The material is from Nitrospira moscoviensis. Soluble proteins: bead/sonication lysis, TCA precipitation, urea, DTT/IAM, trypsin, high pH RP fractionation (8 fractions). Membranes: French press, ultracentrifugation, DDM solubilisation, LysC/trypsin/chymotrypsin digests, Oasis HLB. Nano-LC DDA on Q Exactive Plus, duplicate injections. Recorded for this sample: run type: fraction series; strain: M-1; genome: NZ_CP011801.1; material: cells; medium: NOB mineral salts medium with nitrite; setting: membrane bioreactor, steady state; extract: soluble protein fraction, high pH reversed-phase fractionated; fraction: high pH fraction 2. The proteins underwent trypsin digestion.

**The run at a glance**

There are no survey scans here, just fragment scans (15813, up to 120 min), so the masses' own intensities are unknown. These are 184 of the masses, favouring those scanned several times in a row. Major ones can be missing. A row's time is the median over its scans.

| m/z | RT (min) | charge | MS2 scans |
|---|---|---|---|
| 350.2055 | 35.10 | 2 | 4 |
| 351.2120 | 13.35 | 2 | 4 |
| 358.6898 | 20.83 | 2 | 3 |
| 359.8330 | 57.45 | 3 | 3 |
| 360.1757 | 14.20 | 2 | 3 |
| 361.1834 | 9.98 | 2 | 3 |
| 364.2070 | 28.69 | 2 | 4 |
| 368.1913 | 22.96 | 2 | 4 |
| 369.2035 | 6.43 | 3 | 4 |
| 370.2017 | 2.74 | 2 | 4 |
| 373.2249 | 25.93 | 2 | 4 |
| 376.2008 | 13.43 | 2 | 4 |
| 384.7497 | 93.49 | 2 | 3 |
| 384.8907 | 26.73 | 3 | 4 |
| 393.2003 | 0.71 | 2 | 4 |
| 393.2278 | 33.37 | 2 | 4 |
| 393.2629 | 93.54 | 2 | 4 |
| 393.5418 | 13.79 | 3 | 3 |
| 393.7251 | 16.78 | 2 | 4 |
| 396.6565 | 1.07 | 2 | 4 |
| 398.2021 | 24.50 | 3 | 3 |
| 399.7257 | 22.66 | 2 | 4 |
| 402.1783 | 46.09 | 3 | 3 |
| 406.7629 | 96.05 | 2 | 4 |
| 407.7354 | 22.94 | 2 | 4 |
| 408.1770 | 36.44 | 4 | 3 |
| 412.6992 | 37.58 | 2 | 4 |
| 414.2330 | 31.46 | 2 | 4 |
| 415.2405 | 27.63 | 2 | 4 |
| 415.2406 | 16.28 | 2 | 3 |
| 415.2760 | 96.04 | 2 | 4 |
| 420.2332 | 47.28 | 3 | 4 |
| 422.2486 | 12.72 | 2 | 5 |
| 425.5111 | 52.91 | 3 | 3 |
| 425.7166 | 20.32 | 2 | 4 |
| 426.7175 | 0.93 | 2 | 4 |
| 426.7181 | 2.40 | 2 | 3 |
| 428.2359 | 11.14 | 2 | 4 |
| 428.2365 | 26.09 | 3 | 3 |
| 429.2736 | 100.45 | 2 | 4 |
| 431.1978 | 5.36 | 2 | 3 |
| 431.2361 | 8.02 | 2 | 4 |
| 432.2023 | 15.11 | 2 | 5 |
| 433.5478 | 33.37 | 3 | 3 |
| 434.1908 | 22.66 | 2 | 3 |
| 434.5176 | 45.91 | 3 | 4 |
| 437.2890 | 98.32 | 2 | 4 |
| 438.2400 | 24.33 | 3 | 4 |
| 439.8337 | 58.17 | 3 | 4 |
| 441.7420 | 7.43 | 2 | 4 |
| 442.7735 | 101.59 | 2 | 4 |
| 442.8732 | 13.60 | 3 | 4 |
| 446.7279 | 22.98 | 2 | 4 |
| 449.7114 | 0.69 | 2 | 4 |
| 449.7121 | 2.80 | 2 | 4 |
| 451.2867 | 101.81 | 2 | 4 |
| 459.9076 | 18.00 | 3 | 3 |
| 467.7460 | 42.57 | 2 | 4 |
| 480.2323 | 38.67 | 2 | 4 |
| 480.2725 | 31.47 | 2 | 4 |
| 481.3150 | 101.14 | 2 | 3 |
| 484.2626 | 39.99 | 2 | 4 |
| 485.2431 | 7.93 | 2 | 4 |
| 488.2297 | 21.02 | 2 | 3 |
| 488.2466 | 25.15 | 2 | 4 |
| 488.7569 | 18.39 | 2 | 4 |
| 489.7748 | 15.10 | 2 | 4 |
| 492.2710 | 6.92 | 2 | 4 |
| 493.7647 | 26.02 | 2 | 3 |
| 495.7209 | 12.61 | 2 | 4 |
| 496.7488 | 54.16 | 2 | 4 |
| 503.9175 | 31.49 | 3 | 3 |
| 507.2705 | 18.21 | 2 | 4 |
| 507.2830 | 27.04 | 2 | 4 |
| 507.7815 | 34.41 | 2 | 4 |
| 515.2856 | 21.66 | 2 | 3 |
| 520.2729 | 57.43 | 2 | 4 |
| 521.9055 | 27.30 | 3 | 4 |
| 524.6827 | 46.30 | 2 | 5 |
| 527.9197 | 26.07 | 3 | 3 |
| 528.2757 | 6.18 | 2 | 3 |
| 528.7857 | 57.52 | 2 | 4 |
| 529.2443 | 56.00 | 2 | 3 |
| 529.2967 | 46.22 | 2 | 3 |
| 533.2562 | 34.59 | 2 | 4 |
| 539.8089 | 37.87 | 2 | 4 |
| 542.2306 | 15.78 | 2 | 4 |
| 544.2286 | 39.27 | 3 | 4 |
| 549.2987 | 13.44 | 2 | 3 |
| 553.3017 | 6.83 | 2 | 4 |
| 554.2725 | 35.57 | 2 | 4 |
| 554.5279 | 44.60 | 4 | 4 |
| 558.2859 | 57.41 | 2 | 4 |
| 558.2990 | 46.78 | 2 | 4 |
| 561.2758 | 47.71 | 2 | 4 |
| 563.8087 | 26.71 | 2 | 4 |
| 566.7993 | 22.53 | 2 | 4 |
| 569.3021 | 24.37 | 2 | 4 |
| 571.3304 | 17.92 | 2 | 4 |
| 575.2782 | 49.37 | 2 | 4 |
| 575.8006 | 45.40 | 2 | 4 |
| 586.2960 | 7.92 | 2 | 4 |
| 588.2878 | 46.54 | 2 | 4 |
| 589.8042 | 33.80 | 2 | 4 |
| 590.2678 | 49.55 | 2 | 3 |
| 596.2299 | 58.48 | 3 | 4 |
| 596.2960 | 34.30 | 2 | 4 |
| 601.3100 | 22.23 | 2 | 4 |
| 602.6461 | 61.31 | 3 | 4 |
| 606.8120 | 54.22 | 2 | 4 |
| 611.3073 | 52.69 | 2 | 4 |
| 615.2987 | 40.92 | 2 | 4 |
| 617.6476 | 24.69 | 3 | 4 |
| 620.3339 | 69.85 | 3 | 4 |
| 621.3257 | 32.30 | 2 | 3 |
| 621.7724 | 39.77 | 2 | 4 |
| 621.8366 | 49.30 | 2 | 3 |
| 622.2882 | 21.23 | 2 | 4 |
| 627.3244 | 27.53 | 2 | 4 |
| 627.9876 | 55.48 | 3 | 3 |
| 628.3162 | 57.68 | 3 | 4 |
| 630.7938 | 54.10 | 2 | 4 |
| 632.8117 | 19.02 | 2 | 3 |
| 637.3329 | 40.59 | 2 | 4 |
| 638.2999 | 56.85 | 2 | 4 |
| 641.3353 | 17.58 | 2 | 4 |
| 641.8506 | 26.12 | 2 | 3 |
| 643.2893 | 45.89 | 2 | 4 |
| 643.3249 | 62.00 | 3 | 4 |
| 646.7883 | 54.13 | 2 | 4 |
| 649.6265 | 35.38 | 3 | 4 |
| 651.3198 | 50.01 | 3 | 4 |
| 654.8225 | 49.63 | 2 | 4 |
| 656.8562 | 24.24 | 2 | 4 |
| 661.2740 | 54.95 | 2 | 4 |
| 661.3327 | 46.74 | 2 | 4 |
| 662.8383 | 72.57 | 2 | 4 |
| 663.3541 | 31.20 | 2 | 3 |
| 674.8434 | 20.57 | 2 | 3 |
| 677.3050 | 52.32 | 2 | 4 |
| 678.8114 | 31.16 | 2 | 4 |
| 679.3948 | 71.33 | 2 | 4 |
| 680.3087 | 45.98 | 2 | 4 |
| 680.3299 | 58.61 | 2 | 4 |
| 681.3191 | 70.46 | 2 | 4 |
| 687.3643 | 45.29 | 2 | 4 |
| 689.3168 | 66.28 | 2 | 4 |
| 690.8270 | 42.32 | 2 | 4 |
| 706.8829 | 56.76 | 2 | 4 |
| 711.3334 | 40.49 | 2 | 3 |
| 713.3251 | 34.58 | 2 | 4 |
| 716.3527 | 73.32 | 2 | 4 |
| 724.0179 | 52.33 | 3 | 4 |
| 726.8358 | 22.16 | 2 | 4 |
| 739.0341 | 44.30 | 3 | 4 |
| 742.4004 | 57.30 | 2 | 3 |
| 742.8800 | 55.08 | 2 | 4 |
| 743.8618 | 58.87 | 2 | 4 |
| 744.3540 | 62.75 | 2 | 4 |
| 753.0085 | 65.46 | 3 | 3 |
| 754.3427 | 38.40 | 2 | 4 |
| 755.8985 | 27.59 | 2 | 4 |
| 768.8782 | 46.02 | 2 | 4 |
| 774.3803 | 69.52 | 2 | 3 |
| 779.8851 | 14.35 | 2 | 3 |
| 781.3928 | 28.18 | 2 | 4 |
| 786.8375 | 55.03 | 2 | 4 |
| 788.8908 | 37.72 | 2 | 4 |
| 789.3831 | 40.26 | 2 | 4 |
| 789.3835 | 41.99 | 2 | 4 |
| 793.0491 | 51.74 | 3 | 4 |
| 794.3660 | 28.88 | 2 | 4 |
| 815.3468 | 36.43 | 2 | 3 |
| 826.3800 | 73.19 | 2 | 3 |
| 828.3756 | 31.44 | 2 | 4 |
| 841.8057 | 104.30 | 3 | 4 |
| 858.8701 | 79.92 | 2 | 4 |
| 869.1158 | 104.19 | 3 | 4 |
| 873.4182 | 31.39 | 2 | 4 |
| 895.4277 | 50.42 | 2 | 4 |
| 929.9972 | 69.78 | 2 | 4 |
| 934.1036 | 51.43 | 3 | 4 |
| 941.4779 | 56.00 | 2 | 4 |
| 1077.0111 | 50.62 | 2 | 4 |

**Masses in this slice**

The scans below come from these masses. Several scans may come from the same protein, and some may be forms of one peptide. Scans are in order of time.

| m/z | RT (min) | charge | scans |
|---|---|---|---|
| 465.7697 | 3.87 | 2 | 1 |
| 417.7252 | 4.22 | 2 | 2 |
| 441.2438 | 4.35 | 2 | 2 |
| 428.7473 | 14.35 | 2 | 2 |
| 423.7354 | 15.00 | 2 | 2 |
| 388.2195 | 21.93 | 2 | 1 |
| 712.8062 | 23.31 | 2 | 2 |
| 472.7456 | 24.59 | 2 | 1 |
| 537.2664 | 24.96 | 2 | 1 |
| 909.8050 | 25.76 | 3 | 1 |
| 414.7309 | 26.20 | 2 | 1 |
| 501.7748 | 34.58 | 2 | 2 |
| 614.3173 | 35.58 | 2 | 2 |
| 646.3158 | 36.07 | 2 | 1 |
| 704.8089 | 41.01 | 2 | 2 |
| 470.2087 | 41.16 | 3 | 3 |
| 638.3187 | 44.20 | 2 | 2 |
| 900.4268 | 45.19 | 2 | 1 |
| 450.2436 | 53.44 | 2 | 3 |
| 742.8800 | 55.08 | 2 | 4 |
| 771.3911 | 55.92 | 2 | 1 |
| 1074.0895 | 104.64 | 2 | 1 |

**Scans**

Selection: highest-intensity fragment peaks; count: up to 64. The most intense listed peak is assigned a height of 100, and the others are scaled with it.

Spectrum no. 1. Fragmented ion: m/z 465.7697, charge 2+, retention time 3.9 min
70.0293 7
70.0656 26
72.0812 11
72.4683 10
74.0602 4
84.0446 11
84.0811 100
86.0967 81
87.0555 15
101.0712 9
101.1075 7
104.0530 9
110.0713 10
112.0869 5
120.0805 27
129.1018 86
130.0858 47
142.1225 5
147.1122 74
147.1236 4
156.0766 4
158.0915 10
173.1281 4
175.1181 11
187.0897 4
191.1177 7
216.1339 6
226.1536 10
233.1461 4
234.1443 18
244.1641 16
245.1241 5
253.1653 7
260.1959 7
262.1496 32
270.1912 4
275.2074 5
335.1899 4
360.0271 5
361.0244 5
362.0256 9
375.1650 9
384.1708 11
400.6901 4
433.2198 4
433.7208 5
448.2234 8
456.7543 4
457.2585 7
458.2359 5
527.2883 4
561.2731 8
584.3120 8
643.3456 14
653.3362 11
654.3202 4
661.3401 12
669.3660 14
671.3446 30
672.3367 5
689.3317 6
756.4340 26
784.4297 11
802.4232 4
Proposed peptide: LREQGSLK (99%)
Protein: DNA polymerase I (polA, A0A0K2GIU7)
Peak labels: y(1) (147.1122) | y(2) (260.1959) | b(2) (270.1912) | b(4) (527.2883) | b(5) (584.3120) | b(6) (671.3446) | b(7) (784.4297) | y(1)-H2O (129.1018) | y(1)-NH3 (130.0858) | b(2)-NH3 (253.1653) | b(6)-H2O (653.3362) | b(6)-NH3 (654.3202) | a(6) (643.3456) | a(7) (756.4340) | precursor-NH3++ (457.2585) | Imm-E-H2O (84.0446) | Imm-K-NH3 (84.0811) | Imm-L/I (86.0967) | Imm-Q (101.0712) | Imm-K (101.1075) | Imm-R-NH3 (112.0869)

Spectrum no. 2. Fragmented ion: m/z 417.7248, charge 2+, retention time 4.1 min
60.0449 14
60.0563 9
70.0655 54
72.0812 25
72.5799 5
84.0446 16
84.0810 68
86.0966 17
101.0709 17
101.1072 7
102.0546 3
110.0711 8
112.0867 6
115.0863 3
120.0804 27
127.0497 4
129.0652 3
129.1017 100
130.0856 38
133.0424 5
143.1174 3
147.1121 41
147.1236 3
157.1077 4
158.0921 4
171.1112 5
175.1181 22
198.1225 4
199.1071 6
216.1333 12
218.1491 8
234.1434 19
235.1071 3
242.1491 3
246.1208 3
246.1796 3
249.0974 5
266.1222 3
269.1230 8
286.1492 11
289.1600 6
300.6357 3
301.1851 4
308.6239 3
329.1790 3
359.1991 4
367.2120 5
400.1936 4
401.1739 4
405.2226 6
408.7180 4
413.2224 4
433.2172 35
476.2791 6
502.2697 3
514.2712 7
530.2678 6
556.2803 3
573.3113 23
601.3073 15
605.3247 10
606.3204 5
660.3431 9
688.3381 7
Proposed peptide: REFPASK (99%)
Protein: Signal transduction response regulator, receiver domain (NITMOv2_0172, A0A0K2G7M4)
Peak labels: y(1) (147.1121) | y(2) (234.1434) | b(2) (286.1492) | b(3) (433.2172) | b(4) (530.2678) | b(5) (601.3073) | b(6) (688.3381) | y(1)-H2O (129.1017) | y(1)-NH3 (130.0856) | y(2)-H2O (216.1333) | b(2)-NH3 (269.1230) | a(3) (405.2226) | a(5) (573.3113) | a(6) (660.3431) | precursor-H2O++ (408.7180) | Imm-S (60.0449) | Imm-P (70.0655) | Imm-E-H2O (84.0446) | Imm-K-NH3 (84.0810) | Imm-K (101.1072) | Imm-E (102.0546) | Imm-R-NH3 (112.0867) | Imm-F (120.0804)

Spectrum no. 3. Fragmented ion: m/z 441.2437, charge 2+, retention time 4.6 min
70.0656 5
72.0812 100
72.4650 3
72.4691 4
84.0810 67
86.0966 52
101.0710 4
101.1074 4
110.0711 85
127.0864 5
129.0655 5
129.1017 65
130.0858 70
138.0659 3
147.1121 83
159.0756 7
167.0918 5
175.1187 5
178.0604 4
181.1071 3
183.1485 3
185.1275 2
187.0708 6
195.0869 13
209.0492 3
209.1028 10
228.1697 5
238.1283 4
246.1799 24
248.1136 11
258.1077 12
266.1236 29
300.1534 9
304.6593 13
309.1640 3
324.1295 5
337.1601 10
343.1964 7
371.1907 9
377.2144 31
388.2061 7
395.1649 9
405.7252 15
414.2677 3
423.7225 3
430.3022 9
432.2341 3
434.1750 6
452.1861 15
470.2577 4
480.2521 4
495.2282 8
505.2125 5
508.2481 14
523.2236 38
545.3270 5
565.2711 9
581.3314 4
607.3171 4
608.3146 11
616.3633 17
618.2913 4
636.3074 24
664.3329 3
Proposed peptide: AGHADALVK (99%)
Protein: Metal-binding protein SmbP (smbP, A0A0K2GGB0)
Peak labels: y(1) (147.1121) | y(2) (246.1799) | y(4) (430.3022) | y(5) (545.3270) | y(6) (616.3633) | y(7)++ (377.2144) | y(8)++ (405.7252) | b(2) (129.0655) | b(3) (266.1236) | b(4) (337.1601) | b(5) (452.1861) | b(6) (523.2236) | b(7) (636.3074) | y(1)-H2O (129.1017) | y(1)-NH3 (130.0858) | y(2)-H2O (228.1697) | b(3)-H2O (248.1136) | b(5)-H2O (434.1750) | b(6)-H2O (505.2125) | b(7)-H2O (618.2913) | a(2) (101.0710) | a(3) (238.1283) | a(4) (309.1640) | a(6) (495.2282) | a(7) (608.3146) | precursor-H2O++ (432.2341) | int(AD-CO) (159.0756) | int(GH-CO) (167.0918) | int(HA-CO) (181.1071) | int(AL) (185.1275) | int(AD) (187.0708) | int(GH) (195.0869) | int(HA) (209.1028) | int(ADA) (258.1077) | int(DAL) (300.1534) | int(HAD) (324.1295) | int(ADAL) (371.1907) | int(HADA) (395.1649) | Imm-V (72.0812) | Imm-K-NH3 (84.0810) | Imm-L/I (86.0966) | Imm-K (101.1074) | Imm-H (110.0711)

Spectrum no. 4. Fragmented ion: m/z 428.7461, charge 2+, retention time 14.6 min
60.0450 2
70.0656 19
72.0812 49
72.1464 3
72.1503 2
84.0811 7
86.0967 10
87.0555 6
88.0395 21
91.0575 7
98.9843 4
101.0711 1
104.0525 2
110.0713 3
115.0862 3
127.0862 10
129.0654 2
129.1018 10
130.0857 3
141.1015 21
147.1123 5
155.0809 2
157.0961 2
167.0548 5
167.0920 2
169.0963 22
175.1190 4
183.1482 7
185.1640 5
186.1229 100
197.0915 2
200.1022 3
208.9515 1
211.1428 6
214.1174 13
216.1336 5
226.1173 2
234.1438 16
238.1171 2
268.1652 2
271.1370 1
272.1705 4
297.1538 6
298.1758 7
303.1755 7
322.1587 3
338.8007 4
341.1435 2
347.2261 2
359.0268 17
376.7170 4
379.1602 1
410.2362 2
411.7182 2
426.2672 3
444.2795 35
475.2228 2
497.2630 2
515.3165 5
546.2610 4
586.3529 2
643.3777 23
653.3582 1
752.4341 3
Proposed peptide: NVGAAPLSK (99%)
Protein: NfeD-like C-terminal domain-containing protein (NITMOv2_4619, A0A0K2GJ74)
Peak labels: y(1) (147.1123) | y(2) (234.1438) | y(3) (347.2261) | y(4) (444.2795) | y(5) (515.3165) | y(6) (586.3529) | y(7) (643.3777) | b(2) (214.1174) | b(3) (271.1370) | y(1)-H2O (129.1018) | y(1)-NH3 (130.0857) | y(2)-H2O (216.1336) | y(4)-H2O (426.2672) | b(2)-NH3 (197.0915) | a(1) (87.0555) | a(2) (186.1229) | int(GA-CO) (101.0711) | int(GA) (129.0654) | int(AP-CO) (141.1015) | int(VG) (157.0961) | int(AP) (169.0963) | int(PL-CO) (183.1482) | int(GAA) (200.1022) | int(PL) (211.1428) | int(GAAP) (297.1538) | int(PLS) (298.1758) | Imm-S (60.0450) | Imm-P (70.0656) | Imm-V (72.0812) | Imm-K-NH3 (84.0811) | Imm-L/I (86.0967)

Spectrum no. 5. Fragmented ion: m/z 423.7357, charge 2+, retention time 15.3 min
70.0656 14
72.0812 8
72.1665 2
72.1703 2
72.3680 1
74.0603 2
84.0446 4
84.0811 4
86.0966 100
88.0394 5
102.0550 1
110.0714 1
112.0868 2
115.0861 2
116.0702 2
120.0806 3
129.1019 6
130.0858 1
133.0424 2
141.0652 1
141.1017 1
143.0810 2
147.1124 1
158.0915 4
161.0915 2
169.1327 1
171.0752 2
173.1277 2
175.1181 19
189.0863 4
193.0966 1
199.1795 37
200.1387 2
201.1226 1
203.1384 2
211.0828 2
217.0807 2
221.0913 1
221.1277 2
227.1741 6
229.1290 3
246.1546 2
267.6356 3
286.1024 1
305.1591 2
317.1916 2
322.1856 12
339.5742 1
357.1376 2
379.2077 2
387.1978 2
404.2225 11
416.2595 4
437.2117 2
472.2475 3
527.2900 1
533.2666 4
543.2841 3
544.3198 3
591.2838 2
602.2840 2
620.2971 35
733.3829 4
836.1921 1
Proposed peptide: LLSESAAR (99%)
Protein: Endonuclease MutS2 (mutS, A0A0K2GA17)
Peak labels: y(1) (175.1181) | y(2) (246.1546) | y(3) (317.1916) | y(4) (404.2225) | y(5) (533.2666) | y(6) (620.2971) | y(7) (733.3829) | b(2) (227.1741) | y(1)-NH3 (158.0915) | y(2)-NH3 (229.1290) | y(4)-NH3 (387.1978) | y(6)-H2O (602.2840) | a(2) (199.1795) | int(AA-CO) (115.0861) | int(AA) (143.0810) | int(LS-CO) (173.1277) | int(SE-CO) (189.0863) | int(LS) (201.1226) | int(SE) (217.0807) | Imm-E-H2O (84.0446) | Imm-L/I (86.0966) | Imm-E (102.0550) | Imm-R-NH3 (112.0868)

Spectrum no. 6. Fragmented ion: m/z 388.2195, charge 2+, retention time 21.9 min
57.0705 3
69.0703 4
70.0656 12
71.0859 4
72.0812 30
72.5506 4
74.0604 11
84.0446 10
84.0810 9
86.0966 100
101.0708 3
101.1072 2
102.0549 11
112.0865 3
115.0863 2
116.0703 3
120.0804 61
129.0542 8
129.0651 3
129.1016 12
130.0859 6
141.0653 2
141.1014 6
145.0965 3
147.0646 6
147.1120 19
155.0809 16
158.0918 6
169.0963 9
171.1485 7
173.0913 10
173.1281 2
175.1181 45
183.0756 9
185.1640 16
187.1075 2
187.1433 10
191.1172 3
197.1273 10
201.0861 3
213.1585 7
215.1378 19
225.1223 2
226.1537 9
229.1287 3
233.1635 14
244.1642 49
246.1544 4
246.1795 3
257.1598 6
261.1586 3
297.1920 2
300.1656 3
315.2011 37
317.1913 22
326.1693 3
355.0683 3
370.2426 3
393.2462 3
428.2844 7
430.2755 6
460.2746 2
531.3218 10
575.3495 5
Proposed peptide: EAFIAPK (99%)
Protein: DNA polymerase I (polA, A0A0K2GIU7)
Peak labels: y(1) (147.1120) | y(2) (244.1642) | y(3) (315.2011) | y(4) (428.2844) | y(5) (575.3495) | b(2) (201.0861) | y(1)-H2O (129.1016) | y(1)-NH3 (130.0859) | y(2)-H2O (226.1537) | y(3)-H2O (297.1920) | b(2)-H2O (183.0756) | a(1) (102.0549) | a(2) (173.0913) | int(AP-CO) (141.1014) | int(AP) (169.0963) | int(FI-CO) (233.1635) | int(FI) (261.1586) | Imm-P (70.0656) | Imm-E-H2O (84.0446) | Imm-K-NH3 (84.0810) | Imm-L/I (86.0966) | Imm-K (101.1072) | Imm-F (120.0804)

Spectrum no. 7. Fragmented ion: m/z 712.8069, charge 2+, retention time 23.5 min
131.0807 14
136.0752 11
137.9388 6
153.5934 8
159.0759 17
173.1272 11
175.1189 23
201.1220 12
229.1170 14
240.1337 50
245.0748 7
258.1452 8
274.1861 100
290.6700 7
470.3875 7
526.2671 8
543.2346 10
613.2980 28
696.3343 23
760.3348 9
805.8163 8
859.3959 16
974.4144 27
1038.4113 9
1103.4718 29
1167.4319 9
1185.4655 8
Proposed peptide: GTVEDYM(ox)SHDVR (99%)
Protein: CBS domain-containing protein (NITMOv2_1283, A0A0K2G9R5)
Peak labels: y(1) (175.1189) | y(2) (274.1861) | y(4) (526.2671) | y(5) (613.2980) | y(6) (760.3348) | y(8) (1038.4113) | b(2) (159.0759) | b(3) (258.1452) | y(6)-CH4SO (696.3343) | y(7)-CH4SO (859.3959) | y(9)-CH4SO (1103.4718) | b(3)-H2O (240.1337) | a(2) (131.0807) | int(TV-CO) (173.1272) | int(TV) (201.1220) | int(VE) (229.1170) | int(ED) (245.0748) | Imm-Y (136.0752)

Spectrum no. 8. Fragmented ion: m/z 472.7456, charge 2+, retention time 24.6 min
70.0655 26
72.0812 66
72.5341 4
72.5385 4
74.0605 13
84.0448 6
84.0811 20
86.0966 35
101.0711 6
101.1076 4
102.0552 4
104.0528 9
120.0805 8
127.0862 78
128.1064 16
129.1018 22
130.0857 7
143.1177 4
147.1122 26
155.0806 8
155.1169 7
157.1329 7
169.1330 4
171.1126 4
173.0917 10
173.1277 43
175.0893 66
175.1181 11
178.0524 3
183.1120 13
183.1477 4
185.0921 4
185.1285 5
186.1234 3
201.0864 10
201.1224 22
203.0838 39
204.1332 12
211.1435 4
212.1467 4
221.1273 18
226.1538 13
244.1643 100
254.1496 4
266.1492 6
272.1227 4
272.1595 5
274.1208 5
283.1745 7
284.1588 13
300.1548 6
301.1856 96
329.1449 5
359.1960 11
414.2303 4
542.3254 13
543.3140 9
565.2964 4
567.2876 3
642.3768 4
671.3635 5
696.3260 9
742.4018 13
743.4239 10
Proposed peptide: AMAEAGLPGK (99%)
Protein: GTP pyrophosphokinase (relA, A0A0K2GGB9)
Peak labels: y(1) (147.1122) | y(2) (204.1332) | y(3) (301.1856) | y(6) (542.3254) | y(7) (671.3635) | y(8) (742.4018) | b(2) (203.0838) | b(3) (274.1208) | y(1)-H2O (129.1018) | y(1)-NH3 (130.0857) | y(2)-H2O (186.1234) | y(3)-H2O (283.1745) | y(3)-NH3 (284.1588) | a(2) (175.0893) | int(AEA) (272.1227) | int(AEAG) (329.1449) | Imm-P (70.0655) | Imm-E-H2O (84.0448) | Imm-K-NH3 (84.0811) | Imm-L/I (86.0966) | Imm-K (101.1076) | Imm-E (102.0552) | Imm-M (104.0528)

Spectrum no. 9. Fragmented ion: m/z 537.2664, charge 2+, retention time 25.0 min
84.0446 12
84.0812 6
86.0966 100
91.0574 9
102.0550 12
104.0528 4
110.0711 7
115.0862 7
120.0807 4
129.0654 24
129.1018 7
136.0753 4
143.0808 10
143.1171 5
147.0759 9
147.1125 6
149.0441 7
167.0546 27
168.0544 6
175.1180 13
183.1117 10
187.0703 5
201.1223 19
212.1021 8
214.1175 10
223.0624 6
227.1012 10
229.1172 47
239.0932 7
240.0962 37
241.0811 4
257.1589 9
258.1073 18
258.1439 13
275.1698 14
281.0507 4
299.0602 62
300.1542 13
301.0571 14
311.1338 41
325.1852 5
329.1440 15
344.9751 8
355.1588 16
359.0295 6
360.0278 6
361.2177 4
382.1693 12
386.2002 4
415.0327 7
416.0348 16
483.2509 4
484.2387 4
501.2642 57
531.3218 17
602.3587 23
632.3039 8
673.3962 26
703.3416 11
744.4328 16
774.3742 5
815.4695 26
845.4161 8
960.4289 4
Proposed peptide: IDAAAMPEQK (99%)
Protein: Phosphoglucomutase (pgm, A0A0K2GD12)
Peak labels: y(1) (147.1125) | y(2) (275.1698) | y(4) (501.2642) | y(5) (632.3039) | y(6) (703.3416) | y(7) (774.3742) | y(8) (845.4161) | b(2) (229.1172) | b(3) (300.1542) | y(1)-H2O (129.1018) | y(2)-H2O (257.1589) | y(2)-NH3 (258.1439) | y(3)-H2O (386.2002) | y(4)-H2O (483.2509) | y(4)-NH3 (484.2387) | a(2) (201.1223) | int(AAA) (214.1175) | int(PEQ) (355.1588) | Imm-E-H2O (84.0446) | Imm-K-NH3 (84.0812) | Imm-L/I (86.0966) | Imm-E (102.0550) | Imm-M (104.0528)
Further peaks fit a co-eluting peptide: EQAAAAGLSVR [z=2] - y(1) (175.1180) | b(2) (258.1073) | b(3) (329.1440) | y(3) (361.2177) | y(5) (531.3218) | y(6) (602.3587) | y(7) (673.3962) | y(8) (744.4328) | y(9) (815.4695)

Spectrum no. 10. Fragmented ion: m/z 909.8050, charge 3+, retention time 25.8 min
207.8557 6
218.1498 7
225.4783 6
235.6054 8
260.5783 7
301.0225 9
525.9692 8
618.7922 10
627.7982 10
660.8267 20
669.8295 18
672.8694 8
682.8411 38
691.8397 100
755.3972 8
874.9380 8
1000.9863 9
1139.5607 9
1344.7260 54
Proposed peptide: unassigned

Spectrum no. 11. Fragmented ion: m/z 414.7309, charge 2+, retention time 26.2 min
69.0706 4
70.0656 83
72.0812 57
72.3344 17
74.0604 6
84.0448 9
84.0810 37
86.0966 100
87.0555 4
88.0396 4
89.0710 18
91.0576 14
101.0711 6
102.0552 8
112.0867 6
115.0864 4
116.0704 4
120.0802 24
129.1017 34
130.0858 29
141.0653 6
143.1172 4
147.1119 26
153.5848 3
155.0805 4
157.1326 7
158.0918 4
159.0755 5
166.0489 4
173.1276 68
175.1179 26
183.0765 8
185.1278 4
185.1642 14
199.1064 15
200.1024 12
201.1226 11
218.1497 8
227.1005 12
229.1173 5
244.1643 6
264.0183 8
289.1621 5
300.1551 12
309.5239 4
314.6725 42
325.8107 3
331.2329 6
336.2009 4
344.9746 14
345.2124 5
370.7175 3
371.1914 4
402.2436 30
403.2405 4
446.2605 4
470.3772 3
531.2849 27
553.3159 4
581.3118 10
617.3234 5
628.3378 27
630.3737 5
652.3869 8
Proposed peptide: SLPEINR (90%); LSPENLR (10%)
The evidence is split between these peptides.
Protein: Uncharacterized protein (NITMOv2_0478, A0A0K2G7U1)
Peak labels (top candidate): y(1) (175.1179) | y(2) (289.1621) | y(3) (402.2436) | y(4) (531.2849) | y(5) (628.3378) | y(5)++ (314.6725) | b(2) (201.1226) | y(1)-NH3 (158.0918) | a(2) (173.1276) | int(PE-CO) (199.1064) | int(PE) (227.1005) | Imm-P (70.0656) | Imm-E-H2O (84.0448) | Imm-L/I (86.0966) | Imm-N (87.0555) | Imm-E (102.0552) | Imm-R-NH3 (112.0867)

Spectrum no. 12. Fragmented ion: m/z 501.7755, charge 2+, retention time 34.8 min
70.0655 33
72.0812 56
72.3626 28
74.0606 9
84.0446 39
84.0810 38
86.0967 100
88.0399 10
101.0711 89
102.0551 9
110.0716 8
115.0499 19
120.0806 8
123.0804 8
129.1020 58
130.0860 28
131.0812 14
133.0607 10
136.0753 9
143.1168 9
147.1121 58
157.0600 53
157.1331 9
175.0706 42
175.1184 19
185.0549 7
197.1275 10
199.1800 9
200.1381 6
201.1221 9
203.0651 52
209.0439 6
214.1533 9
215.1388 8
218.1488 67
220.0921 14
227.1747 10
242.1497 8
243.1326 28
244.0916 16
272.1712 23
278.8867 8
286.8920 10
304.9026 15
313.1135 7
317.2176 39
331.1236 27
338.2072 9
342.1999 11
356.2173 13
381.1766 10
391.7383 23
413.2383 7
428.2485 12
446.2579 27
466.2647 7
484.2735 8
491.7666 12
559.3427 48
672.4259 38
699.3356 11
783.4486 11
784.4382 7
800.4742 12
Proposed peptide: SDQLLEVAK (99%)
Protein: GTP pyrophosphokinase (relA, A0A0K2GGB9)
Peak labels: y(1) (147.1121) | y(2) (218.1488) | y(3) (317.2176) | y(4) (446.2579) | y(5) (559.3427) | y(6) (672.4259) | b(2) (203.0651) | b(3) (331.1236) | y(1)-H2O (129.1020) | y(1)-NH3 (130.0860) | y(2)-H2O (200.1381) | y(2)-NH3 (201.1221) | y(4)-H2O (428.2485) | y(7)-H2O++ (391.7383) | b(2)-H2O (185.0549) | b(3)-H2O (313.1135) | a(2) (175.0706) | int(LL-CO) (199.1800) | int(QL-CO) (214.1533) | int(LE-CO) (215.1388) | int(LL) (227.1747) | int(QL) (242.1497) | int(LE) (243.1326) | int(DQ) (244.0916) | int(LLE-H2O) (338.2072) | int(LEV) (342.1999) | int(LLE) (356.2173) | int(LEVA) (413.2383) | int(QLLE) (484.2735) | Imm-V (72.0812) | Imm-E-H2O (84.0446) | Imm-K-NH3 (84.0810) | Imm-L/I (86.0967) | Imm-D (88.0399) | Imm-Q (101.0711) | Imm-E (102.0551)

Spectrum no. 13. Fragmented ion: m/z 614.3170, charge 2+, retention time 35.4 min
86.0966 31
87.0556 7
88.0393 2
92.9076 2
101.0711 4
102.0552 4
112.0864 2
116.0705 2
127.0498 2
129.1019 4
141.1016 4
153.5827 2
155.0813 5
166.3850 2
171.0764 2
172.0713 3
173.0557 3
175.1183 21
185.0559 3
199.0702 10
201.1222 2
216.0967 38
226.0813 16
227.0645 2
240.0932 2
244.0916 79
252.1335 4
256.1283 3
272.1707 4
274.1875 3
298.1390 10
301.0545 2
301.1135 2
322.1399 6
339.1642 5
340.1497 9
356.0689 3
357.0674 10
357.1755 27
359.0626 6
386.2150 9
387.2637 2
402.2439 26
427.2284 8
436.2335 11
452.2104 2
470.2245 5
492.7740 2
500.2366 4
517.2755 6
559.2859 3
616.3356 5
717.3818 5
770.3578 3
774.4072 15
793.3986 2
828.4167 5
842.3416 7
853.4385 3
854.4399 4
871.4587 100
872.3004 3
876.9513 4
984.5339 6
Proposed peptide: NELPGTVDQVR (99%)
Protein: Putative RND efflux system, membrane fusion protein (NITMOv2_0021, A0A0K2G6B4)
Peak labels: y(1) (175.1183) | y(2) (274.1875) | y(3) (402.2439) | y(4) (517.2755) | y(5) (616.3356) | y(6) (717.3818) | y(7) (774.4072) | y(8) (871.4587) | y(8)++ (436.2335) | y(9) (984.5339) | y(9)++ (492.7740) | b(2) (244.0916) | b(3) (357.1755) | y(8)-NH3 (854.4399) | y(8)-H2O++ (427.2284) | b(2)-H2O (226.0813) | b(2)-NH3 (227.0645) | b(3)-H2O (339.1642) | b(3)-NH3 (340.1497) | a(1) (87.0556) | a(2) (216.0967) | int(PG) (155.0813) | int(TV) (201.1222) | int(PGT) (256.1283) | int(PGTVD) (470.2245) | Imm-L/I (86.0966) | Imm-D (88.0393) | Imm-Q (101.0711) | Imm-E (102.0552) | Imm-R-NH3 (112.0864)

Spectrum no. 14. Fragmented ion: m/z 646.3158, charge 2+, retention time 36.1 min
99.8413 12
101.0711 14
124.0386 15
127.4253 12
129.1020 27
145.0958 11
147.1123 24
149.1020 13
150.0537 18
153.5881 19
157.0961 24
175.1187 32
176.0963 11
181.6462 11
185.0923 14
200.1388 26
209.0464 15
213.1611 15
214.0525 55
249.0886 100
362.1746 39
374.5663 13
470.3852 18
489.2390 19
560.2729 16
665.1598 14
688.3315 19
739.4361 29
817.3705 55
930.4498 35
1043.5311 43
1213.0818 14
Proposed peptide: TM(ox)LIEQAENAR (99%)
Protein: DNA polymerase I (polA, A0A0K2GIU7)
Peak labels: y(1) (175.1187) | y(4) (489.2390) | y(5) (560.2729) | y(6) (688.3315) | y(7) (817.3705) | y(8) (930.4498) | y(9) (1043.5311) | b(2) (249.0886) | b(3) (362.1746) | b(2)-CH4SO (185.0923) | Imm-Q (101.0711)

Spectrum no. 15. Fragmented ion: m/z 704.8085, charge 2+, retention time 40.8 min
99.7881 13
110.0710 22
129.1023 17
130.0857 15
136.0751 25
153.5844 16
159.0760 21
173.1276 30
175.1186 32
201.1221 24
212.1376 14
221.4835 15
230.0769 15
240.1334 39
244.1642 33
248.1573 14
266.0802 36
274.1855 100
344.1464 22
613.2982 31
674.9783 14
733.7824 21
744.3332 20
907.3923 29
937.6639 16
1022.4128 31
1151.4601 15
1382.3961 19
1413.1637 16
Compared with scan 7, this peptide measures about 16.00 Da lighter. Recurring here: scan 7's b(2), y(1), y(2) and y(5). Shifted by that mass: that scan's y(6) to 744.3332, y(8) to 1022.4128.
Proposed peptide: GTVEDYMSHDVR (99%)
Protein: CBS domain-containing protein (NITMOv2_1283, A0A0K2G9R5)
Peak labels: y(1) (175.1186) | y(2) (274.1855) | y(5) (613.2982) | y(6) (744.3332) | y(7) (907.3923) | y(8) (1022.4128) | y(9) (1151.4601) | b(2) (159.0760) | b(3)-H2O (240.1334) | int(TV-CO) (173.1276) | int(TV) (201.1221) | Imm-H (110.0710) | Imm-Y (136.0751)

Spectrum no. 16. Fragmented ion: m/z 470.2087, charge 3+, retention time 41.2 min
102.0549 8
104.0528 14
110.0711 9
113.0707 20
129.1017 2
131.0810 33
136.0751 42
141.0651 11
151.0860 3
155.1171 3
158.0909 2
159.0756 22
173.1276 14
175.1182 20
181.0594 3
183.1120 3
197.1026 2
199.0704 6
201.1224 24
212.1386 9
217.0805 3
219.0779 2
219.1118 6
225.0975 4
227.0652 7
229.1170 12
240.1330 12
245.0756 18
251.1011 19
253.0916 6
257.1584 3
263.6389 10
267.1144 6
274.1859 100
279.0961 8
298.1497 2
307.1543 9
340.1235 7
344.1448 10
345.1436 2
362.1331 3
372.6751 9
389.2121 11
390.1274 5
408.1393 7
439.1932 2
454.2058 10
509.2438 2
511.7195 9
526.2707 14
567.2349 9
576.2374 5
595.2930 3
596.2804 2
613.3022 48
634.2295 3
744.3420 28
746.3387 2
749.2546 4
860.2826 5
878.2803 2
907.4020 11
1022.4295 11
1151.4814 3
The same neutral mass as scan 15, at another charge and at about the same time. Shared peaks include that scan's b(2), y(1), y(2), y(5), y(6), y(7), y(8) and y(9).
Proposed peptide: GTVEDYMSHDVR (99%)
Protein: CBS domain-containing protein (NITMOv2_1283, A0A0K2G9R5)
Peak labels: y(1) (175.1182) | y(2) (274.1859) | y(3) (389.2121) | y(4) (526.2707) | y(4)++ (263.6389) | y(5) (613.3022) | y(5)++ (307.1543) | y(6) (744.3420) | y(6)++ (372.6751) | y(7) (907.4020) | y(7)++ (454.2058) | y(8) (1022.4295) | y(8)++ (511.7195) | y(9) (1151.4814) | y(9)++ (576.2374) | b(2) (159.0756) | y(1)-NH3 (158.0909) | y(2)-NH3 (257.1584) | y(4)-NH3 (509.2438) | y(5)-H2O (595.2930) | y(5)-NH3 (596.2804) | y(5)-H2O++ (298.1497) | y(9)-H2O++ (567.2349) | b(2)-H2O (141.0651) | b(3)-H2O (240.1330) | a(2) (131.0810) | int(TV-CO) (173.1276) | int(TV-H2O) (183.1120) | int(SH-CO) (197.1026) | int(TV) (201.1224) | int(ED-CO) (217.0805) | int(MS) (219.0779) | int(SH) (225.0975) | int(ED-H2O) (227.0652) | int(VE) (229.1170) | int(ED) (245.0756) | int(DY-CO) (251.1011) | int(HD) (253.0916) | int(DY) (279.0961) | int(SHD) (340.1235) | int(VED) (344.1448) | int(EDY-H2O) (390.1274) | int(EDY) (408.1393) | int(SHDV) (439.1932) | Imm-E (102.0549) | Imm-M (104.0528) | Imm-H (110.0711) | Imm-Y (136.0751)

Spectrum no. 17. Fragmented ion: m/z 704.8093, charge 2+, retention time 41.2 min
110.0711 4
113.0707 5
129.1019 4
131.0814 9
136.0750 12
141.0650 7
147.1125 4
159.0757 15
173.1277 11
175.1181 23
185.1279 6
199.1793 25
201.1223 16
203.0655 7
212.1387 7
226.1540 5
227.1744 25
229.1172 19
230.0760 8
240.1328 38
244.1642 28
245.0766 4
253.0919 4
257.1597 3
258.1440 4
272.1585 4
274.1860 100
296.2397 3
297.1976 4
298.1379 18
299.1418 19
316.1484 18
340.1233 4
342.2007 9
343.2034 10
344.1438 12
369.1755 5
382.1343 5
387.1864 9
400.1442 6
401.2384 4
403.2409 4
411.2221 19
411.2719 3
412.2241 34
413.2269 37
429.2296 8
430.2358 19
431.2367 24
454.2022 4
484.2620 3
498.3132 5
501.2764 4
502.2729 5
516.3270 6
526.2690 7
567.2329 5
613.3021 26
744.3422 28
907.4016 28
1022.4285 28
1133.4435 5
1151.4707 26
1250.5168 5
Same neutral mass as scan 16, at another charge and at about the same time. Recurring here: scan 16's y(2), y(4), y(5), y(6), y(7), y(7)++, y(8) and y(9).
Proposed peptide: GTVEDYMSHDVR (99%)
Protein: CBS domain-containing protein (NITMOv2_1283, A0A0K2G9R5)
Peak labels: y(1) (175.1181) | y(2) (274.1860) | y(4) (526.2690) | y(5) (613.3021) | y(6) (744.3422) | y(7) (907.4016) | y(7)++ (454.2022) | y(8) (1022.4285) | y(9) (1151.4707) | b(2) (159.0757) | b(3) (258.1440) | b(4) (387.1864) | y(2)-NH3 (257.1597) | y(9)-H2O++ (567.2329) | b(2)-H2O (141.0650) | b(3)-H2O (240.1328) | b(4)-H2O (369.1755) | a(2) (131.0814) | int(TV-CO) (173.1277) | int(TV) (201.1223) | int(VE) (229.1172) | int(ED) (245.0766) | int(HD) (253.0919) | int(SHD) (340.1233) | int(VED) (344.1438) | Imm-H (110.0711) | Imm-Y (136.0750)

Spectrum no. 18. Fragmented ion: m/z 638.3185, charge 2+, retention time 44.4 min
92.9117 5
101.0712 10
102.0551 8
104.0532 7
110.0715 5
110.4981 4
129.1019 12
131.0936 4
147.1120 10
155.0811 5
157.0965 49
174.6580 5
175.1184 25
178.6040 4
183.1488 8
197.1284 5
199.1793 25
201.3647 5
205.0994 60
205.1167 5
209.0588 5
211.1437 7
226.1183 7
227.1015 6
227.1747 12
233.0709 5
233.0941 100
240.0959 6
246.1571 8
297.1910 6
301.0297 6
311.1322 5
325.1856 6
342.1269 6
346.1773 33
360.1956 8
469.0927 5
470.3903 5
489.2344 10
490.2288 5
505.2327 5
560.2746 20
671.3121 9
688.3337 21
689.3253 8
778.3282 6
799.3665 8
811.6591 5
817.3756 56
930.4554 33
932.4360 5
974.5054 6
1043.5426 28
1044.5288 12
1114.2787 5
Against scan 14, this peptide measures about 15.99 Da lighter. Shared peaks include that scan's y(1), y(4), y(5), y(6), y(7), y(8) and y(9). Moved by the same mass: that scan's b(2) to 233.0941, b(3) to 346.1773.
Proposed peptide: TMLIEQAENAR (99%)
Protein: DNA polymerase I (polA, A0A0K2GIU7)
Peak labels: y(1) (175.1184) | y(2) (246.1571) | y(3) (360.1956) | y(4) (489.2344) | y(5) (560.2746) | y(6) (688.3337) | y(7) (817.3756) | y(8) (930.4554) | y(9) (1043.5426) | b(2) (233.0941) | b(3) (346.1773) | y(6)-NH3 (671.3121) | y(7)-H2O (799.3665) | a(2) (205.0994) | int(LI-CO) (199.1793) | int(LI) (227.1747) | Imm-Q (101.0712) | Imm-E (102.0551) | Imm-M (104.0532)

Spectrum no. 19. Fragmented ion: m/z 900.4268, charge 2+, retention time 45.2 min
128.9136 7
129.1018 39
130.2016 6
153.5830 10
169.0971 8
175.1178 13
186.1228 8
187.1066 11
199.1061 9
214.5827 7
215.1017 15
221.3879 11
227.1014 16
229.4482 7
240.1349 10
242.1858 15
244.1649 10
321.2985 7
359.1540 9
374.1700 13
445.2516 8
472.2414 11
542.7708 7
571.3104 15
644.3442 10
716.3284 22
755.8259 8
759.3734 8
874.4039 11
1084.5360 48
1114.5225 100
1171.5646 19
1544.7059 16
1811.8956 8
Proposed peptide: DVLKDDPGPFPSNNER (90%)
Protein: Uncharacterized protein (NITMOv2_1890, A0A0K2GBI1)
Peak labels: y(1) (175.1178) | y(6) (716.3284) | y(10) (1114.5225) | b(2) (215.1017) | b(5) (571.3104) | b(10) (1084.5360) | b(10)++ (542.7708) | a(2) (187.1066) | int(LK) (242.1858) | int(KDD) (359.1540) | int(LKDD) (472.2414)

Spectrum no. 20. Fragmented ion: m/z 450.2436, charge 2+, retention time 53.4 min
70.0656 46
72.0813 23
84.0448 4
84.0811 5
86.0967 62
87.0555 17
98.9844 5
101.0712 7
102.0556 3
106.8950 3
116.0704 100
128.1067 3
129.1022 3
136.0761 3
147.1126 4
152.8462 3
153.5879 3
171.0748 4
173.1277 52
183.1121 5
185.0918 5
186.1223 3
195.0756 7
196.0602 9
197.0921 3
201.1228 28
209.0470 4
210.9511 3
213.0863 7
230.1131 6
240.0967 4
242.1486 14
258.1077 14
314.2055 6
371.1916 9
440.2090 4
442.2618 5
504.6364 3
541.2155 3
Proposed peptide: SLIQEVNP (99%)
Protein: Uncharacterized protein (NITMOv2_1890, A0A0K2GBI1)
Peak labels: y(1) (116.0704) | y(2) (230.1131) | b(2) (201.1228) | b(3) (314.2055) | b(4) (442.2618) | y(2)-NH3 (213.0863) | y(4)-H2O (440.2090) | b(2)-H2O (183.1121) | a(2) (173.1277) | int(QE-H2O) (240.0967) | int(IQ) (242.1486) | int(QE) (258.1077) | int(IQE) (371.1916) | Imm-P (70.0656) | Imm-V (72.0813) | Imm-E-H2O (84.0448) | Imm-L/I (86.0967) | Imm-N (87.0555) | Imm-Q (101.0712) | Imm-E (102.0556)

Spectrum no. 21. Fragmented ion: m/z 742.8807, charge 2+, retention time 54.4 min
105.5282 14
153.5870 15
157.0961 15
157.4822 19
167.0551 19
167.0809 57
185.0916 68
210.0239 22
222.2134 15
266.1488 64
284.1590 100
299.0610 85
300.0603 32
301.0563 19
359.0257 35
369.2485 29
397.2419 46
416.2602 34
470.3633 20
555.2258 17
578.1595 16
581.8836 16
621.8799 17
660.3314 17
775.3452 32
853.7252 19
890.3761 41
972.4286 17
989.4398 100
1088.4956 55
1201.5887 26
Proposed peptide: PSVLVVDDEDQIR (99%)
Protein: Signal transduction response regulator, receiver domain (NITMOv2_0172, A0A0K2G7M4)
Peak labels: y(3) (416.2602) | y(5) (660.3314) | y(6) (775.3452) | y(7) (890.3761) | y(8) (989.4398) | y(9) (1088.4956) | y(10) (1201.5887) | b(2) (185.0916) | b(3) (284.1590) | b(4) (397.2419) | y(8)-NH3 (972.4286) | b(2)-H2O (167.0809) | b(3)-H2O (266.1488) | a(2) (157.0961) | a(4) (369.2485)

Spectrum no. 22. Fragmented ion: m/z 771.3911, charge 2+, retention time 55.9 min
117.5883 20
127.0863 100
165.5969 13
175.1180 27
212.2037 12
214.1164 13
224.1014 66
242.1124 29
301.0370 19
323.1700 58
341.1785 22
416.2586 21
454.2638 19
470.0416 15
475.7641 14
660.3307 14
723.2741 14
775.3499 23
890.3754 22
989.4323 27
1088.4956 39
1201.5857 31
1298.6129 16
Compared with scan 21, the neutral mass is about 57.02 Da heavier. Shared peaks include scan 21's y(3), y(5), y(6), y(7), y(8), y(9) and y(10). Shifted by that mass: scan 21's b(2) to 242.1124, b(3) to 341.1785, b(4) to 454.2638.
Proposed peptide: (cam)-PSVLVVDDEDQIR (70%)
Protein: Signal transduction response regulator, receiver domain (NITMOv2_0172, A0A0K2G7M4), if the peptide is right
Peak labels: y(1) (175.1180) | y(3) (416.2586) | y(5) (660.3307) | y(6) (775.3499) | y(7) (890.3754) | y(8) (989.4323) | y(9) (1088.4956) | y(10) (1201.5857) | b(2) (242.1124) | b(3) (341.1785) | b(4) (454.2638) | b(2)-H2O (224.1014) | b(3)-H2O (323.1700) | a(1) (127.0863) | a(2) (214.1164)

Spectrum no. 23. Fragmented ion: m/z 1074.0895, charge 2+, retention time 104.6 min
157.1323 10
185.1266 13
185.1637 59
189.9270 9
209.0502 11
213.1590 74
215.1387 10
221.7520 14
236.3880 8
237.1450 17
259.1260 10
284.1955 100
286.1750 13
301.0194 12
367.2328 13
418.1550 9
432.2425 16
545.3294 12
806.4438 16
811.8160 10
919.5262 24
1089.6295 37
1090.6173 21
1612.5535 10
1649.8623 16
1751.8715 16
Proposed peptide: VIAITGGSDMIGILNFLDVAK (90%)
Protein: Signal transduction response regulator, receiver domain (NITMOv2_0172, A0A0K2G7M4)
Peak labels: y(4) (432.2425) | y(5) (545.3294) | y(7) (806.4438) | y(8) (919.5262) | y(10) (1089.6295) | y(16) (1649.8623) | b(2) (213.1590) | b(3) (284.1955) | a(2) (185.1637) | int(IA-CO) (157.1323) | int(IA) (185.1266) | int(IT) (215.1387) | int(AIT) (286.1750)

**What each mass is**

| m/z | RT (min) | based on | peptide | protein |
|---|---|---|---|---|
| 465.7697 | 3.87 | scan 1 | LREQGSLK | polA |
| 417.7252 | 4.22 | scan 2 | REFPASK | Signal transduction response regulator, receiver domain (A0A0K2G7M4) |
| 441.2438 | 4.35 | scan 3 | AGHADALVK | smbP |
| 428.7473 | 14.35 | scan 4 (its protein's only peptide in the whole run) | NVGAAPLSK | NfeD-like C-terminal domain-containing protein (A0A0K2GJ74) (rests on one peptide) |
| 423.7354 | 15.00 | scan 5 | LLSESAAR | mutS |
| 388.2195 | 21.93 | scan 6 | EAFIAPK | polA |
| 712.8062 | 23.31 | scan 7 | GTVEDYM(ox)SHDVR | CBS domain-containing protein (A0A0K2G9R5) |
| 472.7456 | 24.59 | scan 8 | AMAEAGLPGK | relA |
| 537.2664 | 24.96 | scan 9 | IDAAAMPEQK | pgm |
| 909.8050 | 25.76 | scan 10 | unknown | - |
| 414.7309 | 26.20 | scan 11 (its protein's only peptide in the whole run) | SLPEINR | Uncharacterized protein (A0A0K2G7U1) (rests on one peptide) |
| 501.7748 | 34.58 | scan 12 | SDQLLEVAK | relA |
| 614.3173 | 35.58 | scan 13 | NELPGTVDQVR | Putative RND efflux system, membrane fusion protein (A0A0K2G6B4) |
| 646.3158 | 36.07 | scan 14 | TM(ox)LIEQAENAR | polA |
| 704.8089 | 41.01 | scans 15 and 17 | GTVEDYMSHDVR | CBS domain-containing protein (A0A0K2G9R5) |
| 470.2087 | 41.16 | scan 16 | GTVEDYMSHDVR | CBS domain-containing protein (A0A0K2G9R5) |
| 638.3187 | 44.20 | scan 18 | TMLIEQAENAR | polA |
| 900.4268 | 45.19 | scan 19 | DVLKDDPGPFPSNNER | Uncharacterized protein (A0A0K2GBI1) |
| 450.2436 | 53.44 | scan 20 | SLIQEVNP | Uncharacterized protein (A0A0K2GBI1) |
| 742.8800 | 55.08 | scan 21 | PSVLVVDDEDQIR | Signal transduction response regulator, receiver domain (A0A0K2G7M4) |
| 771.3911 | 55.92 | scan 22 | (cam)-PSVLVVDDEDQIR (uncertain) | Signal transduction response regulator, receiver domain (A0A0K2G7M4), if the peptide is right |
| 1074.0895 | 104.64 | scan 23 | VIAITGGSDMIGILNFLDVAK | Signal transduction response regulator, receiver domain (A0A0K2G7M4) |

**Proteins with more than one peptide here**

- Scans 1, 6, 14 and 18: 3 peptides of DNA polymerase I (polA, A0A0K2GIU7). These scans cover residues 223-233, 464-471 and 637-643 of its 878 residues.
- Scans 2, 21 and 23: 3 peptides of Signal transduction response regulator, receiver domain (NITMOv2_0172, A0A0K2G7M4). These scans cover residues 2-14 and 69-96 of its 123 residues. Scan 22 may belong here too.
- Scans 8 and 12: 2 peptides of GTP pyrophosphokinase (relA, A0A0K2GGB9). These scans cover residues 228-237 and 511-519 of its 726 residues.
- Scans 19 and 20: 2 peptides of Uncharacterized protein (NITMOv2_1890, A0A0K2GBI1). These scans cover residues 106-121 and 196-203 of its 203 residues.